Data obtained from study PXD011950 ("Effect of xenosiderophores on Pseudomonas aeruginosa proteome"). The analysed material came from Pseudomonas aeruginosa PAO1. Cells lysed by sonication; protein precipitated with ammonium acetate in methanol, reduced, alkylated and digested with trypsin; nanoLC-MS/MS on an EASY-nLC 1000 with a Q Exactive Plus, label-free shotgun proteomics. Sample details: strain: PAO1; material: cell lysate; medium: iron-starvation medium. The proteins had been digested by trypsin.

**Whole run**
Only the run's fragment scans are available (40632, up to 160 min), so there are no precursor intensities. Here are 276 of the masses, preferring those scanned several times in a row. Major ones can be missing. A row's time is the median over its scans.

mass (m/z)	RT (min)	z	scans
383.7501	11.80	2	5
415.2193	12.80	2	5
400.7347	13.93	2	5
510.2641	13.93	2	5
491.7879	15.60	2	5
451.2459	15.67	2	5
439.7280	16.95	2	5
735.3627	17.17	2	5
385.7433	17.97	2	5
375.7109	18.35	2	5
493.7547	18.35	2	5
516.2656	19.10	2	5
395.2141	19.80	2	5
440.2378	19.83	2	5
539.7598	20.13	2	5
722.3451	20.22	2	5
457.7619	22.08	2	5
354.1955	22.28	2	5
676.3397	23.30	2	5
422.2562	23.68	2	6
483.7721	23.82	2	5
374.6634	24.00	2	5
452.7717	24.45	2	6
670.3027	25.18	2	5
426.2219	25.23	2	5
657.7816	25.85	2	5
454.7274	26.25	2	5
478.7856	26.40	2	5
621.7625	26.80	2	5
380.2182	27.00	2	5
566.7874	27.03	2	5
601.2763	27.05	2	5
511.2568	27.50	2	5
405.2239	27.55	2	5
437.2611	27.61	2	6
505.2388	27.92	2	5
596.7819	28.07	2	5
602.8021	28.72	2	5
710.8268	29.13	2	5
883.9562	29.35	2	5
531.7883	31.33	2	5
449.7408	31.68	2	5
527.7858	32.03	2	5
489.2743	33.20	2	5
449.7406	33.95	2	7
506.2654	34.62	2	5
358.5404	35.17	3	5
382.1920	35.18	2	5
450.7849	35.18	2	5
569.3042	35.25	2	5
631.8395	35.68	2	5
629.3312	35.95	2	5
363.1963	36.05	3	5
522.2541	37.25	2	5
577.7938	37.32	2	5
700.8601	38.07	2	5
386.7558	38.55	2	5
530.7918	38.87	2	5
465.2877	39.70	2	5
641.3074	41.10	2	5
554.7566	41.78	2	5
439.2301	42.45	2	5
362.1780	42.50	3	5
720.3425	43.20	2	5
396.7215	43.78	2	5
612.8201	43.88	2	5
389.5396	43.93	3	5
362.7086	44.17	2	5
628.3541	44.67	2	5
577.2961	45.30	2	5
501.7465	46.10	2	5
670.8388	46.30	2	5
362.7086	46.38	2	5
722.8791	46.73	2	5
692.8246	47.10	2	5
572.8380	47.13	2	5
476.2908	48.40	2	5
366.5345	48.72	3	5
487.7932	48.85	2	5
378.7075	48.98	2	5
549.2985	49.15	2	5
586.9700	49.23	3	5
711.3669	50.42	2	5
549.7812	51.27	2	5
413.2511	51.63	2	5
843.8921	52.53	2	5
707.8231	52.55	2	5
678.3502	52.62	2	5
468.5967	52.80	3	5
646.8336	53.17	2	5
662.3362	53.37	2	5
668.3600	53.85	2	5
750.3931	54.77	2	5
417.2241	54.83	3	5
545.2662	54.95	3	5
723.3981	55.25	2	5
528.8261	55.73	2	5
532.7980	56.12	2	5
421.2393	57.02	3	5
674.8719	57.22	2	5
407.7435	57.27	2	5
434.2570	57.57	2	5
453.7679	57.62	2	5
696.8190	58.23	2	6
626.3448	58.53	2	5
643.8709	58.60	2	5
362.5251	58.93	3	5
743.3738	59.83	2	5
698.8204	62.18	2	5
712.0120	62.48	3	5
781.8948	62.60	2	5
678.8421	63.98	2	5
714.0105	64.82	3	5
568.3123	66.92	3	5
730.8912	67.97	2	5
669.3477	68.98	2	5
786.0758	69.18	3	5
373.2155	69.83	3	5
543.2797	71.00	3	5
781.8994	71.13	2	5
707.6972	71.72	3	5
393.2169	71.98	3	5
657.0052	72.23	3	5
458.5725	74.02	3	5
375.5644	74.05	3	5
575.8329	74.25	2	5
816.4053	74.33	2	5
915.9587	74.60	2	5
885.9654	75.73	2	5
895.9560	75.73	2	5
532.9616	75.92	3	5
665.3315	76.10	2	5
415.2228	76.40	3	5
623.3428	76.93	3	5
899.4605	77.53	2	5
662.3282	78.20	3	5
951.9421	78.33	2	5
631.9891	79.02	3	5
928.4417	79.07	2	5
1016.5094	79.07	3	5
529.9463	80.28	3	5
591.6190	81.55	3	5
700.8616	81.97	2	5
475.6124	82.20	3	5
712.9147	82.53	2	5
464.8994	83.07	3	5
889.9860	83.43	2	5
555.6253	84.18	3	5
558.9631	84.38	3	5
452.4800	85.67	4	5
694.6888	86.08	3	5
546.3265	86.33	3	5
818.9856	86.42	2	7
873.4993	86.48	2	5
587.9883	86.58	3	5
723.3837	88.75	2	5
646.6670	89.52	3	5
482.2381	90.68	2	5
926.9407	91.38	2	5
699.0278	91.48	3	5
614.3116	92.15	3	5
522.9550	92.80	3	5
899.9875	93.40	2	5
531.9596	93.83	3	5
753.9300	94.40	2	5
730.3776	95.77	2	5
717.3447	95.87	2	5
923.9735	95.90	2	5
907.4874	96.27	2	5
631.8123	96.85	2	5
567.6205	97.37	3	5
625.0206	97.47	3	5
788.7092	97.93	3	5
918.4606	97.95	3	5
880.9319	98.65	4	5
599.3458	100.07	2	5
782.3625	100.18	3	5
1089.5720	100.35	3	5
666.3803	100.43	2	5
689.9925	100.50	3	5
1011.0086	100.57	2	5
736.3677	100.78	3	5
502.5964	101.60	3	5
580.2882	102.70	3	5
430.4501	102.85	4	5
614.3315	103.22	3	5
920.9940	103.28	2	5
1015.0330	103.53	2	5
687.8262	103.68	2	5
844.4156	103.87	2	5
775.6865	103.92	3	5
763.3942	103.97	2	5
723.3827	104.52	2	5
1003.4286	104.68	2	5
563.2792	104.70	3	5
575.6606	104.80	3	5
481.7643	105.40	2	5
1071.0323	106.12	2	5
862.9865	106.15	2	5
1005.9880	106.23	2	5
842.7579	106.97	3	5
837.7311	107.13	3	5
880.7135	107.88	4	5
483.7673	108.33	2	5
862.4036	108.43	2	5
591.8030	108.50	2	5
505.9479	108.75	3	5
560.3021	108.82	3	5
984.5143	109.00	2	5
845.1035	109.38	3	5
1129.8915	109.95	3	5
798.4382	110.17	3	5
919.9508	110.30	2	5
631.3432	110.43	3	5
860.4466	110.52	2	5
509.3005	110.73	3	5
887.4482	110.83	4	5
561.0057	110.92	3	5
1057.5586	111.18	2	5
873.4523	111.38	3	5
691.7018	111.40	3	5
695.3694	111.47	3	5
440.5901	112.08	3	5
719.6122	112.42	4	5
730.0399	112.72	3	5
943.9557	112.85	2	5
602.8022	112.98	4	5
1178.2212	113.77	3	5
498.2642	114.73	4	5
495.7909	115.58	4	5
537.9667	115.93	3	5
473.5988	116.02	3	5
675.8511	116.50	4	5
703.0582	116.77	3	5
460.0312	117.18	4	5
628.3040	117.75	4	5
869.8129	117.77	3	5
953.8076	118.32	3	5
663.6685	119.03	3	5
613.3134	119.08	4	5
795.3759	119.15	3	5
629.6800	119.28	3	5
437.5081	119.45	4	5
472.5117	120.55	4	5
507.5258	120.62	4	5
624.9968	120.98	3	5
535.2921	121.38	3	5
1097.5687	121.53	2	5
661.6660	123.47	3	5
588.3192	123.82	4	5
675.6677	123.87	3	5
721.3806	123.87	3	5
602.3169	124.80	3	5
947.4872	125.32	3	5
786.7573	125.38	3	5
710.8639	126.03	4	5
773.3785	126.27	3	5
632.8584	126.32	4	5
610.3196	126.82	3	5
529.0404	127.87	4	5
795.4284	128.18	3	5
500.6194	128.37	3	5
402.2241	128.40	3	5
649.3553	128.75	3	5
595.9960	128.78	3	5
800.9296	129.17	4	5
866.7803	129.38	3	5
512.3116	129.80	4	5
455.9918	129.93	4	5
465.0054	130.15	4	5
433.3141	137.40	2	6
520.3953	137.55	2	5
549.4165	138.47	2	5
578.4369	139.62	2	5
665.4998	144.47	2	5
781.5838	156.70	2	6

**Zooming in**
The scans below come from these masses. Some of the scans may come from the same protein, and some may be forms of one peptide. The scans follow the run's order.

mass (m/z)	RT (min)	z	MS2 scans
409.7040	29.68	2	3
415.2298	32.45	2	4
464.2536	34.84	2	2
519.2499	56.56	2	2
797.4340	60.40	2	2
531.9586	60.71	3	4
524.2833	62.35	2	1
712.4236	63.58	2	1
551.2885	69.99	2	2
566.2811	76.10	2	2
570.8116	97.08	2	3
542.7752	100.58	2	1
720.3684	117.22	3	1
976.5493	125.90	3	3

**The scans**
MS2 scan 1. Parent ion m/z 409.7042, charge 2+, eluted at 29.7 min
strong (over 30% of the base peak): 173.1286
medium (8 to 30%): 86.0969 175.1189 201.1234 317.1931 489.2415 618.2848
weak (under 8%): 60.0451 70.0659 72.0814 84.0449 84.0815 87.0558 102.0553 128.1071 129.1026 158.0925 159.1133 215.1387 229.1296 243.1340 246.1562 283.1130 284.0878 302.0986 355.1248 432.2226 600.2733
Candidate: SLEGDAAR - high, 99%
Interpreted peaks:
175.1189 → y1
246.1562 → y2
317.1931 → y3
432.2226 → y4
489.2415 → y5
618.2848 → y6
201.1234 → b2
158.0925 → y1-NH3
229.1296 → y2-NH3
600.2733 → y6-H2O
60.0451 → a1
173.1286 → a2
215.1387 → internal LE-CO
243.1340 → internal LE
284.0878 → internal EGD-H2O
302.0986 → internal EGD
84.0449 → imm E-H2O
86.0969 → imm L/I
102.0553 → imm E

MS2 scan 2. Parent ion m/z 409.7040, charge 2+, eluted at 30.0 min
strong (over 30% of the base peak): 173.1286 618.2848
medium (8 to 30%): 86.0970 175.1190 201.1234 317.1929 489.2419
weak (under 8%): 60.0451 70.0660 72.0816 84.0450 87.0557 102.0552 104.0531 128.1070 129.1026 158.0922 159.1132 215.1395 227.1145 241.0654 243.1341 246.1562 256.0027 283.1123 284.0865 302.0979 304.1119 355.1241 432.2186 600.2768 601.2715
The same precursor as scan 1 and at about the same time. Shared peaks include scan 1's b2, y1, y2, y3, y4, y5 and y6.
Candidate: SLEGDAAR - high, 99%
Interpreted peaks:
175.1190 → y1
246.1562 → y2
317.1929 → y3
432.2186 → y4
489.2419 → y5
618.2848 → y6
201.1234 → b2
158.0922 → y1-NH3
600.2768 → y6-H2O
60.0451 → a1
173.1286 → a2
215.1395 → internal LE-CO
243.1341 → internal LE
284.0865 → internal EGD-H2O
302.0979 → internal EGD
84.0450 → imm E-H2O
86.0970 → imm L/I
102.0552 → imm E

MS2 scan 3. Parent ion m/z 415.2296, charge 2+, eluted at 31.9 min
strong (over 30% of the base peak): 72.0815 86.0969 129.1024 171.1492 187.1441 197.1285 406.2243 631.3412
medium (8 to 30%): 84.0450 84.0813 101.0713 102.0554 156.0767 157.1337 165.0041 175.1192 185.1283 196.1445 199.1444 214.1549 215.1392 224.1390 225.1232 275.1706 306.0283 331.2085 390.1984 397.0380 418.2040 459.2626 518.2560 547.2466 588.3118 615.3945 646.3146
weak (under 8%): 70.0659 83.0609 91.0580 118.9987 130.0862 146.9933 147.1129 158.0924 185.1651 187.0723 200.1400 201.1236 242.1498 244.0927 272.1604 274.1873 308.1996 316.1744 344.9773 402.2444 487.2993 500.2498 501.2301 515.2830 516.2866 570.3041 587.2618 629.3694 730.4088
Candidate: QLEGAGVR - high, 99%
Interpreted peaks:
175.1192 → y1
274.1873 → y2
331.2085 → y3
402.2444 → y4
459.2626 → y5
588.3118 → y6
242.1498 → b2
158.0924 → y1-NH3
570.3041 → y6-H2O
224.1390 → b2-H2O
225.1232 → b2-NH3
101.0713 → a1
214.1549 → a2
406.2243 → precursor-H2O^2
72.0815 → imm V
84.0450 → imm E-H2O
86.0969 → imm L/I
102.0554 → imm E
Likely also present: VVIQDGAK (2+, m/z 415.24): y1 147.1129, b2 199.1444, y3 275.1706, y4 390.1984, y5 518.2560, y6 631.3412, y7 730.4088

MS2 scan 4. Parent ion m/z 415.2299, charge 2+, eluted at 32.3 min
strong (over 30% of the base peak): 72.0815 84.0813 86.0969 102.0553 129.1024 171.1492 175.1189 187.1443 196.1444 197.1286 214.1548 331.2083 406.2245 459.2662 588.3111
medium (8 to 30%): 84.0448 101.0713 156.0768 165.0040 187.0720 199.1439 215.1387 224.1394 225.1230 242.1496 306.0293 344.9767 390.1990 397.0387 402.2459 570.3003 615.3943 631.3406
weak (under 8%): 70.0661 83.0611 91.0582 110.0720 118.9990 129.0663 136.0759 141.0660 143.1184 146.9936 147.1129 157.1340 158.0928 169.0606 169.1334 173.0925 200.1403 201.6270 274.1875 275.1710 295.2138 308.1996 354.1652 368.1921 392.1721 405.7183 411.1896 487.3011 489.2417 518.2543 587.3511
Same precursor as scan 3 and at about the same time. The peaks in common include scan 3's b2, y1, y2, y3, y4, y5 and y6.
Candidate: QLEGAGVR - high, 99%
Interpreted peaks:
175.1189 → y1
274.1875 → y2
331.2083 → y3
402.2459 → y4
201.6270 → y4^2
459.2662 → y5
588.3111 → y6
242.1496 → b2
158.0928 → y1-NH3
570.3003 → y6-H2O
224.1394 → b2-H2O
225.1230 → b2-NH3
354.1652 → b3-NH3
411.1896 → b4-NH3
101.0713 → a1
214.1548 → a2
406.2245 → precursor-H2O^2
129.0663 → internal GA
169.0606 → internal EG-H2O
187.0720 → internal EG
72.0815 → imm V
84.0448 → imm E-H2O
86.0969 → imm L/I
102.0553 → imm E
Likely also present: VVIQDGAK (2+, m/z 415.24): y1 147.1129, b2 199.1439, y3 275.1710, y4 390.1990, y5 518.2543, y6 631.3406

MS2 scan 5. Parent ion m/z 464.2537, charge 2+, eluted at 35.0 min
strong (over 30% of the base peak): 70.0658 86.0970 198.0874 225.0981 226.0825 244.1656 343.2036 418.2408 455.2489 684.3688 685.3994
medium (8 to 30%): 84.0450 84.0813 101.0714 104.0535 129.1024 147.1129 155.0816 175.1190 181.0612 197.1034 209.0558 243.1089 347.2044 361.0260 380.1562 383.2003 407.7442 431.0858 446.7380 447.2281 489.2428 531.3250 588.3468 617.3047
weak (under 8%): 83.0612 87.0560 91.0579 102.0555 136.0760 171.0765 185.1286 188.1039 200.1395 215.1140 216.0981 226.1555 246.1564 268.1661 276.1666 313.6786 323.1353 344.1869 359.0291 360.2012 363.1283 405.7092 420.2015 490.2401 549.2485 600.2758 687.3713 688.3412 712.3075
Candidate: QNPGLAATR - high, 99%
Interpreted peaks:
175.1190 → y1
276.1666 → y2
347.2044 → y3
418.2408 → y4
531.3250 → y5
588.3468 → y6
685.3994 → y7
343.2036 → y7^2
243.1089 → b2
225.0981 → b2-H2O
226.0825 → b2-NH3
323.1353 → b3-NH3
380.1562 → b4-NH3
101.0714 → a1
215.1140 → a2
455.2489 → precursor-H2O^2
155.0816 → internal PG
268.1661 → internal PGL
70.0658 → imm P
84.0450 → imm Q-NH3
86.0970 → imm L/I
87.0560 → imm N
Likely also present: IAKEEMAQENAR (3+, m/z 463.90): b2 185.1286, y2 246.1564, y3 360.2012, y4 489.2428, y5 617.3047, y6 688.3412

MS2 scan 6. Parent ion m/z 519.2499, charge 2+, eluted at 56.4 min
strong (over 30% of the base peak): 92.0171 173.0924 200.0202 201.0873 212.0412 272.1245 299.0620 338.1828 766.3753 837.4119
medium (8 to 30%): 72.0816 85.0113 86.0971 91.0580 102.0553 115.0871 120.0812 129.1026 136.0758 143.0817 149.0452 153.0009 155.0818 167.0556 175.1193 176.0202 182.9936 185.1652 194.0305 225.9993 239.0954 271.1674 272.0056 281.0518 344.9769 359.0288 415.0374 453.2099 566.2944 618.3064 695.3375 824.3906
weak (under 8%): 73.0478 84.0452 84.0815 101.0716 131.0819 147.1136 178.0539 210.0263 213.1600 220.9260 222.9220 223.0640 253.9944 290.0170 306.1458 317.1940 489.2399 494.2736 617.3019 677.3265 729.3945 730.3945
Candidate: AEAAELDYR - high, 99%
Interpreted peaks:
175.1193 → y1
338.1828 → y2
453.2099 → y3
566.2944 → y4
695.3375 → y5
766.3753 → y6
837.4119 → y7
201.0873 → b2
272.1245 → b3
677.3265 → y5-H2O
173.0924 → a2
115.0871 → internal AA-CO
143.0817 → internal AA
84.0452 → imm E-H2O
86.0971 → imm L/I
102.0553 → imm E
136.0758 → imm Y

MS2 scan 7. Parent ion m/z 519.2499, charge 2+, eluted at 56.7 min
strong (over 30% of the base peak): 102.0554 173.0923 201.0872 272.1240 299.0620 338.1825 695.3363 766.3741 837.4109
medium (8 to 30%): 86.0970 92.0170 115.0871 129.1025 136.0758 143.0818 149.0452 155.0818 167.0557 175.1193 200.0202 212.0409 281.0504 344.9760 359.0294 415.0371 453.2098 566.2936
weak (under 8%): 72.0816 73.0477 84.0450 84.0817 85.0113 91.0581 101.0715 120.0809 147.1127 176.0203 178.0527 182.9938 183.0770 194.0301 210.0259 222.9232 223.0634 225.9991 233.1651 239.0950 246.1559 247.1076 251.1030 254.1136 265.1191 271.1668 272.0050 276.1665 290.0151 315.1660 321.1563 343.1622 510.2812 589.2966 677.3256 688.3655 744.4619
Same precursor as scan 6 and at about the same time. Recurring here: scan 6's b3, y1, y2, y3, y4, y5, y6 and y7.
Candidate: AEAAELDYR - high, 99%
Interpreted peaks:
175.1193 → y1
338.1825 → y2
453.2098 → y3
566.2936 → y4
695.3363 → y5
766.3741 → y6
837.4109 → y7
201.0872 → b2
272.1240 → b3
343.1622 → b4
321.1563 → y2-NH3
677.3256 → y5-H2O
183.0770 → b2-H2O
254.1136 → b3-H2O
173.0923 → a2
315.1660 → a4
115.0871 → internal AA-CO
143.0818 → internal AA
84.0450 → imm E-H2O
86.0970 → imm L/I
102.0554 → imm E
136.0758 → imm Y

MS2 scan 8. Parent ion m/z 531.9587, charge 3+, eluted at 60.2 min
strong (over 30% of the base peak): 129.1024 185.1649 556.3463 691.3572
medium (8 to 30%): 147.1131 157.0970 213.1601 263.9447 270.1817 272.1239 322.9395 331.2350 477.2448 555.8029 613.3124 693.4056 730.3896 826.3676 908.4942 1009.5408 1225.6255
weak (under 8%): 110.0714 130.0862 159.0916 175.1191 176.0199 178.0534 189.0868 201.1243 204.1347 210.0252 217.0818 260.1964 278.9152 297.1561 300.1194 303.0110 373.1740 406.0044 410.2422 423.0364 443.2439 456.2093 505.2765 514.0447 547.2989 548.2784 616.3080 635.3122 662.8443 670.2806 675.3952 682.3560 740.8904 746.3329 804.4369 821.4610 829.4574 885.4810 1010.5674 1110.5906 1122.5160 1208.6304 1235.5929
Candidate: LVGVDTTSQHPQALK - high, 99%
Interpreted peaks:
147.1131 → y1
260.1964 → y2
331.2350 → y3
556.3463 → y5
693.4056 → y6
821.4610 → y7
908.4942 → y8
1009.5408 → y9
505.2765 → y9^2
1110.5906 → y10
555.8029 → y10^2
1225.6255 → y11
613.3124 → y11^2
662.8443 → y12^2
691.3572 → y13^2
740.8904 → y14^2
213.1601 → b2
270.1817 → b3
129.1024 → y1-H2O
130.0862 → y1-NH3
804.4369 → y7-NH3
682.3560 → y13-H2O^2
185.1649 → a2
157.0970 → internal VG
189.0868 → internal TS
217.0818 → internal DT
272.1239 → internal GVD
297.1561 → internal PQA
373.1740 → internal GVDT
410.2422 → internal PQAL
110.0714 → imm H

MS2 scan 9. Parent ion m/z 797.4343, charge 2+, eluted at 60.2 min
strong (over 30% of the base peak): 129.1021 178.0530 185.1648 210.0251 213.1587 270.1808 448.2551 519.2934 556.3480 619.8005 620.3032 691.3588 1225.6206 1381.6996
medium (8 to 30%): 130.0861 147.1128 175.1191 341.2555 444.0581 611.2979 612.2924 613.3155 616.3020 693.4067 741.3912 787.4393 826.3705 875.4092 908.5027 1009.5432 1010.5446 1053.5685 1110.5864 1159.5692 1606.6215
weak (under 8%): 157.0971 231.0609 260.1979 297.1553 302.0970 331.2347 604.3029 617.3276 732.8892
The same neutral mass as scan 8, in a different charge state and at about the same time. Recurring here: scan 8's y5, y6, y8, y9, y10, y11, y11^2 and y13^2.
Candidate: LVGVDTTSQHPQALK - high, 99%
Interpreted peaks:
147.1128 → y1
260.1979 → y2
331.2347 → y3
556.3480 → y5
693.4067 → y6
908.5027 → y8
1009.5432 → y9
1110.5864 → y10
1225.6206 → y11
613.3155 → y11^2
1381.6996 → y13
691.3588 → y13^2
213.1587 → b2
270.1808 → b3
129.1021 → y1-H2O
130.0861 → y1-NH3
604.3029 → y11-H2O^2
185.1648 → a2
157.0971 → internal VG
297.1553 → internal PQA
1010.5446 → y9 isotope

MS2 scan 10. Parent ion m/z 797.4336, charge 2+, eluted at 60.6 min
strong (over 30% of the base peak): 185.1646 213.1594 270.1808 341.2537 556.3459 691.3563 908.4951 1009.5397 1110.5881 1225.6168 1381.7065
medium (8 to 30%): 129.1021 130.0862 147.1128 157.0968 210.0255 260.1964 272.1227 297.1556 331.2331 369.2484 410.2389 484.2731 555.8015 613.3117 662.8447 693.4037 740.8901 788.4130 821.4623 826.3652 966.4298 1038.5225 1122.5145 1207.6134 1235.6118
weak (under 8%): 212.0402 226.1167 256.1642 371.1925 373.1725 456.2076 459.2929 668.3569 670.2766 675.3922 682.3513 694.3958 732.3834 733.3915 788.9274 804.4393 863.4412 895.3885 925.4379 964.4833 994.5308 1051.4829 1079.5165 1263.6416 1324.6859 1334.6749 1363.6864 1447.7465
The same precursor as scan 9 and at about the same time. The peaks in common include that scan's y6, y8, y9, y10, y11, y11^2, y13 and y13^2.
Candidate: LVGVDTTSQHPQALK - high, 99%
Interpreted peaks:
147.1128 → y1
260.1964 → y2
331.2331 → y3
459.2929 → y4
556.3459 → y5
693.4037 → y6
821.4623 → y7
908.4951 → y8
1009.5397 → y9
1110.5881 → y10
555.8015 → y10^2
1225.6168 → y11
613.3117 → y11^2
1324.6859 → y12
662.8447 → y12^2
1381.7065 → y13
691.3563 → y13^2
740.8901 → y14^2
213.1594 → b2
270.1808 → b3
369.2484 → b4
484.2731 → b5
1038.5225 → b10
1263.6416 → b12
1334.6749 → b13
1447.7465 → b14
129.1021 → y1-H2O
130.0862 → y1-NH3
804.4393 → y7-NH3
1207.6134 → y11-H2O
1363.6864 → y13-H2O
682.3513 → y13-H2O^2
732.3834 → y14-NH3^2
668.3569 → b7-H2O
185.1646 → a2
341.2537 → a4
157.0968 → internal VG
226.1167 → internal PQ
256.1642 → internal VGV
272.1227 → internal GVD
297.1556 → internal PQA
371.1925 → internal VGVD
373.1725 → internal GVDT
410.2389 → internal PQAL

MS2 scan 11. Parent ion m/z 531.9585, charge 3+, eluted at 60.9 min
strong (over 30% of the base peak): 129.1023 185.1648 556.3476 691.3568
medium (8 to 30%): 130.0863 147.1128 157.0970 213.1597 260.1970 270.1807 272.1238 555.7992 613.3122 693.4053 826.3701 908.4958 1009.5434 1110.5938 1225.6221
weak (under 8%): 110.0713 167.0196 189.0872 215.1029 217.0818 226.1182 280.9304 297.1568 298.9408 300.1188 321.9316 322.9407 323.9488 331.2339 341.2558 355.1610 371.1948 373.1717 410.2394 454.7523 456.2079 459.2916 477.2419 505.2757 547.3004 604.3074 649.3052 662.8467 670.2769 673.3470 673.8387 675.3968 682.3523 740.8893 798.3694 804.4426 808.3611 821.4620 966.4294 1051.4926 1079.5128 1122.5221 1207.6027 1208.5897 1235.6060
The same neutral mass as scan 9, in a different charge state. Shared peaks include that scan's y5, y6, y8, y9, y10, y11, y11^2 and y13^2.
Candidate: LVGVDTTSQHPQALK - high, 99%
Interpreted peaks:
147.1128 → y1
260.1970 → y2
331.2339 → y3
459.2916 → y4
556.3476 → y5
693.4053 → y6
821.4620 → y7
908.4958 → y8
454.7523 → y8^2
1009.5434 → y9
505.2757 → y9^2
1110.5938 → y10
555.7992 → y10^2
1225.6221 → y11
613.3122 → y11^2
662.8467 → y12^2
691.3568 → y13^2
740.8893 → y14^2
213.1597 → b2
270.1807 → b3
129.1023 → y1-H2O
130.0863 → y1-NH3
804.4426 → y7-NH3
1207.6027 → y11-H2O
1208.5897 → y11-NH3
604.3074 → y11-H2O^2
682.3523 → y13-H2O^2
185.1648 → a2
157.0970 → internal VG
189.0872 → internal TS
215.1029 → internal VD
217.0818 → internal DT
226.1182 → internal PQ
272.1238 → internal GVD
297.1568 → internal PQA
371.1948 → internal VGVD
373.1717 → internal GVDT
410.2394 → internal PQAL
110.0713 → imm H

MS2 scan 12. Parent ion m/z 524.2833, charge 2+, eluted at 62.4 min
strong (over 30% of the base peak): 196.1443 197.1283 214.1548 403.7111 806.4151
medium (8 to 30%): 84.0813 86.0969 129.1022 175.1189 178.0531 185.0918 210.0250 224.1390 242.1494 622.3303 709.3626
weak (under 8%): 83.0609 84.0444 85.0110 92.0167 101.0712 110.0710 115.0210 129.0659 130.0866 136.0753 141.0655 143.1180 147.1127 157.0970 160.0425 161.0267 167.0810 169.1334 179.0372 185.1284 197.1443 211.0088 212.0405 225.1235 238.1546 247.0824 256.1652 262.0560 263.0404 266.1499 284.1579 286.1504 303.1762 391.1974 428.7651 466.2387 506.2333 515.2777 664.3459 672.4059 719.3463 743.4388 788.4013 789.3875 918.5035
Candidate: QLPSVGYQR - high, 99%
Interpreted peaks:
175.1189 → y1
303.1762 → y2
466.2387 → y3
622.3303 → y5
709.3626 → y6
806.4151 → y7
403.7111 → y7^2
242.1494 → b2
286.1504 → y2-NH3
506.2333 → y4-NH3
788.4013 → y7-H2O
789.3875 → y7-NH3
224.1390 → b2-H2O
225.1235 → b2-NH3
101.0712 → a1
214.1548 → a2
515.2777 → precursor-H2O^2
129.1022 → internal VG-CO
157.0970 → internal VG
167.0810 → internal PS-H2O
185.0918 → internal PS
266.1499 → internal PSV-H2O
284.1579 → internal PSV
84.0444 → imm Q-NH3
86.0969 → imm L/I
136.0753 → imm Y

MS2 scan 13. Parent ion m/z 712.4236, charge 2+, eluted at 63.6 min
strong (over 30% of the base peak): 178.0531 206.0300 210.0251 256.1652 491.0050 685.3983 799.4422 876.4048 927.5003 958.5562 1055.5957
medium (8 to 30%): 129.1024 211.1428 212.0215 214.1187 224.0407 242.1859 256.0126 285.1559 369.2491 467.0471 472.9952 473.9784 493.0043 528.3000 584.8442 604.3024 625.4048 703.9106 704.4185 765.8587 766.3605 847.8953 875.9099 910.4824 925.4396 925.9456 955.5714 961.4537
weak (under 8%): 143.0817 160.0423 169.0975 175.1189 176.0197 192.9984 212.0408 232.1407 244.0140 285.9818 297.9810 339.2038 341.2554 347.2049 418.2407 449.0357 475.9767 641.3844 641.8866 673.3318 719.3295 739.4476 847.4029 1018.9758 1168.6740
Compared with scan 5, the neutral mass is about 496.34 Da heavier. Shared peaks include that scan's y1, y3, y4 and y7. Moved by the same mass: scan 5's b2 to 739.4476 (b7 here).
Candidate: AALLKQNPGLAATR - high, 99%
Interpreted peaks:
175.1189 → y1
347.2049 → y3
418.2407 → y4
685.3983 → y7
799.4422 → y8
927.5003 → y9
1055.5957 → y10
528.3000 → y10^2
1168.6740 → y11
584.8442 → y11^2
641.3844 → y12^2
143.0817 → b2
256.1652 → b3
369.2491 → b4
625.4048 → b6
739.4476 → b7
910.4824 → y9-NH3
341.2554 → a4
703.9106 → precursor-NH3^2
339.2038 → internal PGLA
641.8866 → y12^2 isotope
704.4185 → precursor-NH3^2 isotope

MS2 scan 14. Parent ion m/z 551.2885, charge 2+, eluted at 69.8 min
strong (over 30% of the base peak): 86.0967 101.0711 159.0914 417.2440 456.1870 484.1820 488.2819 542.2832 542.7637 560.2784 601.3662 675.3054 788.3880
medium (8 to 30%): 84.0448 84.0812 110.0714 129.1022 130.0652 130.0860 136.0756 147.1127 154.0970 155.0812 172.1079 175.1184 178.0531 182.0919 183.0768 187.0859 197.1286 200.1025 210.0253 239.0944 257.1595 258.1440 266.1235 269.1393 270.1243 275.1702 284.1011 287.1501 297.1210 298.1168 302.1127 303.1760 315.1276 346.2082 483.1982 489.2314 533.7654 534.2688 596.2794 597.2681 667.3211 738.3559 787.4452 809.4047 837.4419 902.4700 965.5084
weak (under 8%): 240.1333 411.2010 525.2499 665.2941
Candidate: QADWIAAAQK - high, 99%
Interpreted peaks:
147.1127 → y1
275.1702 → y2
346.2082 → y3
417.2440 → y4
488.2819 → y5
601.3662 → y6
787.4452 → y7
902.4700 → y8
200.1025 → b2
315.1276 → b3
129.1022 → y1-H2O
130.0860 → y1-NH3
257.1595 → y2-H2O
258.1440 → y2-NH3
182.0919 → b2-H2O
183.0768 → b2-NH3
297.1210 → b3-H2O
483.1982 → b4-H2O
484.1820 → b4-NH3
596.2794 → b5-H2O
597.2681 → b5-NH3
667.3211 → b6-H2O
738.3559 → b7-H2O
101.0711 → a1
172.1079 → a2
542.2832 → precursor-H2O^2
302.1127 → internal DW
84.0448 → imm Q-NH3
84.0812 → imm K-NH3
86.0967 → imm L/I
159.0914 → imm W
Likely also present: QWLDAGEGAR (2+, m/z 551.77): y1 175.1184, y3 303.1760, y6 560.2784, y7 675.3054, y8 788.3880

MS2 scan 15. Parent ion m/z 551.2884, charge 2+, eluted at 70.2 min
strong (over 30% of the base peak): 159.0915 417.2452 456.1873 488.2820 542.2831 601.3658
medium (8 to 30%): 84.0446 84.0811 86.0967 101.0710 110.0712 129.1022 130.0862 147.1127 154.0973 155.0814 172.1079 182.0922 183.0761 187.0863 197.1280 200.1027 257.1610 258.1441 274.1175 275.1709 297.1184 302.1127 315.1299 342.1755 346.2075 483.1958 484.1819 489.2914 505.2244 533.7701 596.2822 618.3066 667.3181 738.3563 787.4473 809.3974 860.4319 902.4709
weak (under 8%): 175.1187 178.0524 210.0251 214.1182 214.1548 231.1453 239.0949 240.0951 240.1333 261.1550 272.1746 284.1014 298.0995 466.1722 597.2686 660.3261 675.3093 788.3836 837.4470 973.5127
Same precursor as scan 14 and at about the same time. Recurring here: that scan's y1, y2, y3, y4, y5, y6, y7 and y8.
Candidate: QADWIAAAQK - high, 99%
Interpreted peaks:
147.1127 → y1
275.1709 → y2
346.2075 → y3
417.2452 → y4
488.2820 → y5
601.3658 → y6
787.4473 → y7
902.4709 → y8
973.5127 → y9
200.1027 → b2
315.1299 → b3
129.1022 → y1-H2O
130.0862 → y1-NH3
257.1610 → y2-H2O
258.1441 → y2-NH3
182.0922 → b2-H2O
183.0761 → b2-NH3
297.1184 → b3-H2O
298.0995 → b3-NH3
483.1958 → b4-H2O
484.1819 → b4-NH3
596.2822 → b5-H2O
597.2686 → b5-NH3
667.3181 → b6-H2O
738.3563 → b7-H2O
809.3974 → b8-H2O
101.0710 → a1
172.1079 → a2
542.2831 → precursor-H2O^2
214.1182 → internal AAA
274.1175 → internal DW-CO
302.1127 → internal DW
342.1755 → internal AAAQ
84.0446 → imm Q-NH3
84.0811 → imm K-NH3
86.0967 → imm L/I
159.0915 → imm W

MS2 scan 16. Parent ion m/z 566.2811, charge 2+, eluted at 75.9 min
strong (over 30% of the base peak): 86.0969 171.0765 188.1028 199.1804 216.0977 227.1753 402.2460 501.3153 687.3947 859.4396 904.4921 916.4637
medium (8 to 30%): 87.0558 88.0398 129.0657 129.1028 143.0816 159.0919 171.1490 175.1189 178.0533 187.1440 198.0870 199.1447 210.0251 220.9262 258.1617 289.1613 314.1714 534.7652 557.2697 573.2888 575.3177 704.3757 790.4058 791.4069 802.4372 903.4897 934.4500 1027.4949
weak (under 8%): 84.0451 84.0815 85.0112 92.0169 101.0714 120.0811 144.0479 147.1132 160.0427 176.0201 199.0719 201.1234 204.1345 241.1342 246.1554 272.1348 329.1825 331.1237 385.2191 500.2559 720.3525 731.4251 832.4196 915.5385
Candidate: NTGGDWVLNR - high, 99%
Interpreted peaks:
175.1189 → y1
289.1613 → y2
402.2460 → y3
501.3153 → y4
687.3947 → y5
859.4396 → y7
916.4637 → y8
216.0977 → b2
272.1348 → y2-NH3
385.2191 → y3-NH3
500.2559 → y9-H2O^2
198.0870 → b2-H2O
199.0719 → b2-NH3
87.0558 → a1
188.1028 → a2
557.2697 → precursor-H2O^2
331.1237 → internal TGGD
86.0969 → imm L/I
88.0398 → imm D
159.0919 → imm W

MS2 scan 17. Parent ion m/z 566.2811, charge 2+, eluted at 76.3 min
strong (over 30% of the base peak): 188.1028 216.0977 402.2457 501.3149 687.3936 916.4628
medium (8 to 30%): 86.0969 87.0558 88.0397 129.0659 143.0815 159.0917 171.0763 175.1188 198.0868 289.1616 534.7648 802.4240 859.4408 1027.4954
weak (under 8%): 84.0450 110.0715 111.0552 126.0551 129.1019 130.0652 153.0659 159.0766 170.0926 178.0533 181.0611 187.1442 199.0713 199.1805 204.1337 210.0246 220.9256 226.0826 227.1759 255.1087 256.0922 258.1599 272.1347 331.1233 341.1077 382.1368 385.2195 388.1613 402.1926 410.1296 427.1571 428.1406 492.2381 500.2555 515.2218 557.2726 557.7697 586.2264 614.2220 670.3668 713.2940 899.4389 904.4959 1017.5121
The same precursor as scan 16 and at about the same time. The peaks in common include that scan's b2, y1, y2, y3, y4, y5, y7 and y8.
Candidate: NTGGDWVLNR - high, 99%
Interpreted peaks:
175.1188 → y1
289.1616 → y2
402.2457 → y3
501.3149 → y4
687.3936 → y5
802.4240 → y6
859.4408 → y7
916.4628 → y8
1017.5121 → y9
216.0977 → b2
272.1347 → y2-NH3
385.2195 → y3-NH3
670.3668 → y5-NH3
899.4389 → y8-NH3
500.2555 → y9-H2O^2
198.0868 → b2-H2O
199.0713 → b2-NH3
255.1087 → b3-H2O
256.0922 → b3-NH3
427.1571 → b5-H2O
428.1406 → b5-NH3
614.2220 → b6-NH3
713.2940 → b7-NH3
87.0558 → a1
188.1028 → a2
557.2726 → precursor-H2O^2
557.7697 → precursor-NH3^2
159.0766 → internal TG
331.1233 → internal TGGD
86.0969 → imm L/I
88.0397 → imm D
159.0917 → imm W

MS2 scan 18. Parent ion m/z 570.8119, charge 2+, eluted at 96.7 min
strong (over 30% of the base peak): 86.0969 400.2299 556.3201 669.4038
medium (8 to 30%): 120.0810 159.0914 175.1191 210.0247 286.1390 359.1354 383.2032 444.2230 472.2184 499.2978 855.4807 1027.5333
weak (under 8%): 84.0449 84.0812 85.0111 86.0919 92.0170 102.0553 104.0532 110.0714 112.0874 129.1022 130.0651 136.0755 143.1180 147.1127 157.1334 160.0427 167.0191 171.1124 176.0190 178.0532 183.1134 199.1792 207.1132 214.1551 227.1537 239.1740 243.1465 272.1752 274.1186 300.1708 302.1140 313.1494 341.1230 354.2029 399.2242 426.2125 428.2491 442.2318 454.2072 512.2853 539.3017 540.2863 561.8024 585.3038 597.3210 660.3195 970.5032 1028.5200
Candidate: LGDWLGVPQR - high, 99%
Interpreted peaks:
175.1191 → y1
400.2299 → y3
499.2978 → y4
556.3201 → y5
669.4038 → y6
855.4807 → y7
428.2491 → y7^2
970.5032 → y8
1027.5333 → y9
171.1124 → b2
286.1390 → b3
472.2184 → b4
585.3038 → b5
383.2032 → y3-NH3
454.2072 → b4-H2O
143.1180 → a2
444.2230 → a4
561.8024 → precursor-H2O^2
272.1752 → internal WL-CO
274.1186 → internal DW-CO
300.1708 → internal WL
302.1140 → internal DW
359.1354 → internal GDW
84.0449 → imm Q-NH3
86.0969 → imm L/I
112.0874 → imm R-NH3
159.0914 → imm W

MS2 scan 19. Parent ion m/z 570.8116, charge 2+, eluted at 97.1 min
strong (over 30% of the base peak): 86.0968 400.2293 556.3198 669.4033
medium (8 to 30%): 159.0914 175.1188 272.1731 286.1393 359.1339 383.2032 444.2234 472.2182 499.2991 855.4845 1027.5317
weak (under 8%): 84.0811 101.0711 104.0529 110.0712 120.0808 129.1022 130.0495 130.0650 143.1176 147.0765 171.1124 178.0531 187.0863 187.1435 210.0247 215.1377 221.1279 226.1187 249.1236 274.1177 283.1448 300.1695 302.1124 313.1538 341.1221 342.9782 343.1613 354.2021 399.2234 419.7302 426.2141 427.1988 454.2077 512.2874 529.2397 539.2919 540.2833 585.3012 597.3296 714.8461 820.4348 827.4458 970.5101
Same precursor as scan 18 and at about the same time. The peaks in common include scan 18's y1, y3, y4, y5, y6, y7, y8 and y9.
Candidate: LGDWLGVPQR - high, 99%
Interpreted peaks:
175.1188 → y1
400.2293 → y3
499.2991 → y4
556.3198 → y5
669.4033 → y6
855.4845 → y7
970.5101 → y8
1027.5317 → y9
171.1124 → b2
286.1393 → b3
472.2182 → b4
585.3012 → b5
383.2032 → y3-NH3
539.2919 → y5-NH3
419.7302 → y7-NH3^2
454.2077 → b4-H2O
820.4348 → b8-H2O
143.1176 → a2
444.2234 → a4
226.1187 → internal PQ
272.1731 → internal WL-CO
274.1177 → internal DW-CO
300.1695 → internal WL
302.1124 → internal DW
359.1339 → internal GDW
86.0968 → imm L/I
101.0711 → imm Q
159.0914 → imm W

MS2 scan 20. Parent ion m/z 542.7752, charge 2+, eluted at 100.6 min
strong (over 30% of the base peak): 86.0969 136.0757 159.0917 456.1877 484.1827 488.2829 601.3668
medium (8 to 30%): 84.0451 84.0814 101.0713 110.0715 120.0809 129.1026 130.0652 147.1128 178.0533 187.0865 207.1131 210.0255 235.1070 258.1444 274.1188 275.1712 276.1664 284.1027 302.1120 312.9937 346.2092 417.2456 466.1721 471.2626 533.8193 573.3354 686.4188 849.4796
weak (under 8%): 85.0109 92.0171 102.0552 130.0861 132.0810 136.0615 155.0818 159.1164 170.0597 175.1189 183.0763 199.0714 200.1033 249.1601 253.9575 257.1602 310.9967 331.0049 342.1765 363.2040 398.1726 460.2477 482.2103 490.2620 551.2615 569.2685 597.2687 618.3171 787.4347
Relative to scan 15, this peptide measures about 17.03 Da lighter. Shared peaks include that scan's y1, y2, y3, y4, y5 and y6. Shifted by that mass: scan 15's b2 to 183.0763.
Candidate: [Gln->pyro-Glu]-QADWIAAAQK - high, 99%
Interpreted peaks:
147.1128 → y1
275.1712 → y2
346.2092 → y3
417.2456 → y4
488.2829 → y5
601.3668 → y6
183.0763 → b2
484.1827 → b4
597.2687 → b5
129.1026 → y1-H2O
130.0861 → y1-NH3
257.1602 → y2-H2O
258.1444 → y2-NH3
466.1721 → b4-H2O
84.0451 → a1
155.0818 → a2
456.1877 → a4
569.2685 → a5
200.1033 → internal AQ
274.1188 → internal DW-CO
302.1120 → internal DW
342.1765 → internal AAAQ
84.0814 → imm K-NH3
86.0969 → imm L/I
101.0713 → imm Q
159.0917 → imm W

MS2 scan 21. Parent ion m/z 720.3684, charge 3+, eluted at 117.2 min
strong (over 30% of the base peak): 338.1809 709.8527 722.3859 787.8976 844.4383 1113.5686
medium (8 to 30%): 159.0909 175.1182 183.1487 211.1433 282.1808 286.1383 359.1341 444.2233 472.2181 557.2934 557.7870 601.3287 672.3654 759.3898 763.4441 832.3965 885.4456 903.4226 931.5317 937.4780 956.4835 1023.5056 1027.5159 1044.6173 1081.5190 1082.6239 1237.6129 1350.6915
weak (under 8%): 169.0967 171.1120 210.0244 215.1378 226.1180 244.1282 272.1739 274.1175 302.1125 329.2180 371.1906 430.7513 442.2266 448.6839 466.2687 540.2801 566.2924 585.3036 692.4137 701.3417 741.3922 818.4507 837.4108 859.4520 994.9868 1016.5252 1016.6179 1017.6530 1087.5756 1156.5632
Compared with scan 18, the neutral mass is about 1018.47 Da heavier. Recurring here: scan 18's b2, b3, b4, b5 and y1. Shifted by that mass, divided by the ion's charge: scan 18's y7^2 to 937.4780 (y16^2 here).
Candidate: LGDWLGVPQRAEAAELDYR - high, 99%
Interpreted peaks:
175.1182 → y1
338.1809 → y2
566.2924 → y4
837.4108 → y7
709.8527 → y12^2
759.3898 → y13^2
787.8976 → y14^2
844.4383 → y15^2
937.4780 → y16^2
994.9868 → y17^2
1023.5056 → y18^2
171.1120 → b2
286.1383 → b3
472.2181 → b4
585.3036 → b5
741.3922 → b7
701.3417 → y12-NH3^2
444.2233 → a4
226.1180 → internal PQ
274.1175 → internal DW-CO
302.1125 → internal DW
359.1341 → internal GDW
159.0909 → imm W

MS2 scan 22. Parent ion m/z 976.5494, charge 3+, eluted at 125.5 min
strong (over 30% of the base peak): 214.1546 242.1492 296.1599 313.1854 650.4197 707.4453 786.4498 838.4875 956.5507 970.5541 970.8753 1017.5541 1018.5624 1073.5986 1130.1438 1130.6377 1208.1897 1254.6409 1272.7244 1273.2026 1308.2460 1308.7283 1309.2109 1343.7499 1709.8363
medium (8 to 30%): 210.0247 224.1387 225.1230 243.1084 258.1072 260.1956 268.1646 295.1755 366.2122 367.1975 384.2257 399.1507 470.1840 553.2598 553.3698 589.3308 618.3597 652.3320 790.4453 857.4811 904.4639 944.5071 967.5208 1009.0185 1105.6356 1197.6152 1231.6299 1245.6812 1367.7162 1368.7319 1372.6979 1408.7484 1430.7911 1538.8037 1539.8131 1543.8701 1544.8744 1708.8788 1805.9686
Candidate: QLAAEGVLALRPDILIGTEEMGPPPVLK - high, 99%
Interpreted peaks:
260.1956 → y2
553.3698 → y5
650.4197 → y6
707.4453 → y7
838.4875 → y8
967.5208 → y9
1197.6152 → y11
1254.6409 → y12
1367.7162 → y13
1805.9686 → y17
1073.5986 → y20^2
1130.1438 → y21^2
1208.1897 → y23^2
1272.7244 → y24^2
1308.2460 → y25^2
1343.7499 → y26^2
242.1492 → b2
313.1854 → b3
384.2257 → b4
224.1387 → b2-H2O
225.1230 → b2-NH3
295.1755 → b3-H2O
296.1599 → b3-NH3
366.2122 → b4-H2O
367.1975 → b4-NH3
553.2598 → b6-NH3
652.3320 → b7-NH3
1105.6356 → b11-NH3
1430.7911 → b14-NH3
1543.8701 → b15-NH3
214.1546 → a2
970.5541 → precursor-H2O^3
970.8753 → precursor-NH3^3
258.1072 → internal AEG
1130.6377 → y21^2 isotope
1544.8744 → b15-NH3 isotope

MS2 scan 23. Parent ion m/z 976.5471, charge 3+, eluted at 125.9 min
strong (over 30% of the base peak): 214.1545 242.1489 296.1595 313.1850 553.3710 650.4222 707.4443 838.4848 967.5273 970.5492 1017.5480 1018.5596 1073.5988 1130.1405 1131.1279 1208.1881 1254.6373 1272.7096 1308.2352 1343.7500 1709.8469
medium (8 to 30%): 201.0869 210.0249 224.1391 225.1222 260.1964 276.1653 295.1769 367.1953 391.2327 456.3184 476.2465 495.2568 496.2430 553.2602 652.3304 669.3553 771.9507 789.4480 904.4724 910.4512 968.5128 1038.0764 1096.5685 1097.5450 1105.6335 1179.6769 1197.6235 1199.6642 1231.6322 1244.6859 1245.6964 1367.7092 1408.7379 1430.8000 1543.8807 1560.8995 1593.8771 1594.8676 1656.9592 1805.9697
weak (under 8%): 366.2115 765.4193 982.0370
The same precursor as scan 22 and at about the same time. Recurring here: that scan's y13, y17, y20^2, y21^2, y23^2, y24^2, y25^2 and y26^2.
Candidate: QLAAEGVLALRPDILIGTEEMGPPPVLK - high, 99%
Interpreted peaks:
260.1964 → y2
456.3184 → y4
553.3710 → y5
650.4222 → y6
707.4443 → y7
838.4848 → y8
967.5273 → y9
1096.5685 → y10
1197.6235 → y11
1254.6373 → y12
1367.7092 → y13
1593.8771 → y15
1805.9697 → y17
1038.0764 → y19^2
1073.5988 → y20^2
1130.1405 → y21^2
1179.6769 → y22^2
1208.1881 → y23^2
1272.7096 → y24^2
1308.2352 → y25^2
1343.7500 → y26^2
242.1489 → b2
313.1850 → b3
669.3553 → b7
1560.8995 → b15
1199.6642 → y23-NH3^2
224.1391 → b2-H2O
225.1222 → b2-NH3
295.1769 → b3-H2O
296.1595 → b3-NH3
366.2115 → b4-H2O
367.1953 → b4-NH3
495.2568 → b5-H2O
496.2430 → b5-NH3
553.2602 → b6-NH3
652.3304 → b7-NH3
765.4193 → b8-NH3
1105.6335 → b11-NH3
1430.8000 → b14-NH3
1543.8807 → b15-NH3
771.9507 → b15-H2O^2
1656.9592 → b16-NH3
214.1545 → a2
970.5492 → precursor-H2O^3
201.0869 → internal AE
391.2327 → internal PPPV
1594.8676 → y15 isotope

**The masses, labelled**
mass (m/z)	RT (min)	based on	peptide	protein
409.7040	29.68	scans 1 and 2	SLEGDAAR	phuT
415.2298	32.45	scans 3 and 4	QLEGAGVR	phuT
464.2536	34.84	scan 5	QNPGLAATR	phuT
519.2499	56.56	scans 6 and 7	AEAAELDYR	phuT
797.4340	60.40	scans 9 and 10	LVGVDTTSQHPQALK	phuT
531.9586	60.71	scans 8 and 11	LVGVDTTSQHPQALK	phuT
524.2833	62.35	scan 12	QLPSVGYQR	phuT
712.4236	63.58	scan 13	AALLKQNPGLAATR	phuT
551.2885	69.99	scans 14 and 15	QADWIAAAQK	phuT
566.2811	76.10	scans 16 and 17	NTGGDWVLNR	phuT
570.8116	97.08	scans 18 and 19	LGDWLGVPQR	phuT
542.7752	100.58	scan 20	[Gln->pyro-Glu]-QADWIAAAQK	phuT
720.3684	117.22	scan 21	LGDWLGVPQRAEAAELDYR	phuT
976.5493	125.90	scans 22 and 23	QLAAEGVLALRPDILIGTEEMGPPPVLK	phuT

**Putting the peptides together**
- Scans 1, 2, 3, 4, 5, 6, 7, 8, 9, 10, 11, 12, 13, 14, 15, 16, 17, 18, 19, 20, 21, 22 and 23: 12 peptides of Heme-transport protein, PhuT (phuT, Q9HV90). These scans cover residues 50-109, 129-147, 153-162, 186-195 and 229-250 of its 297 residues.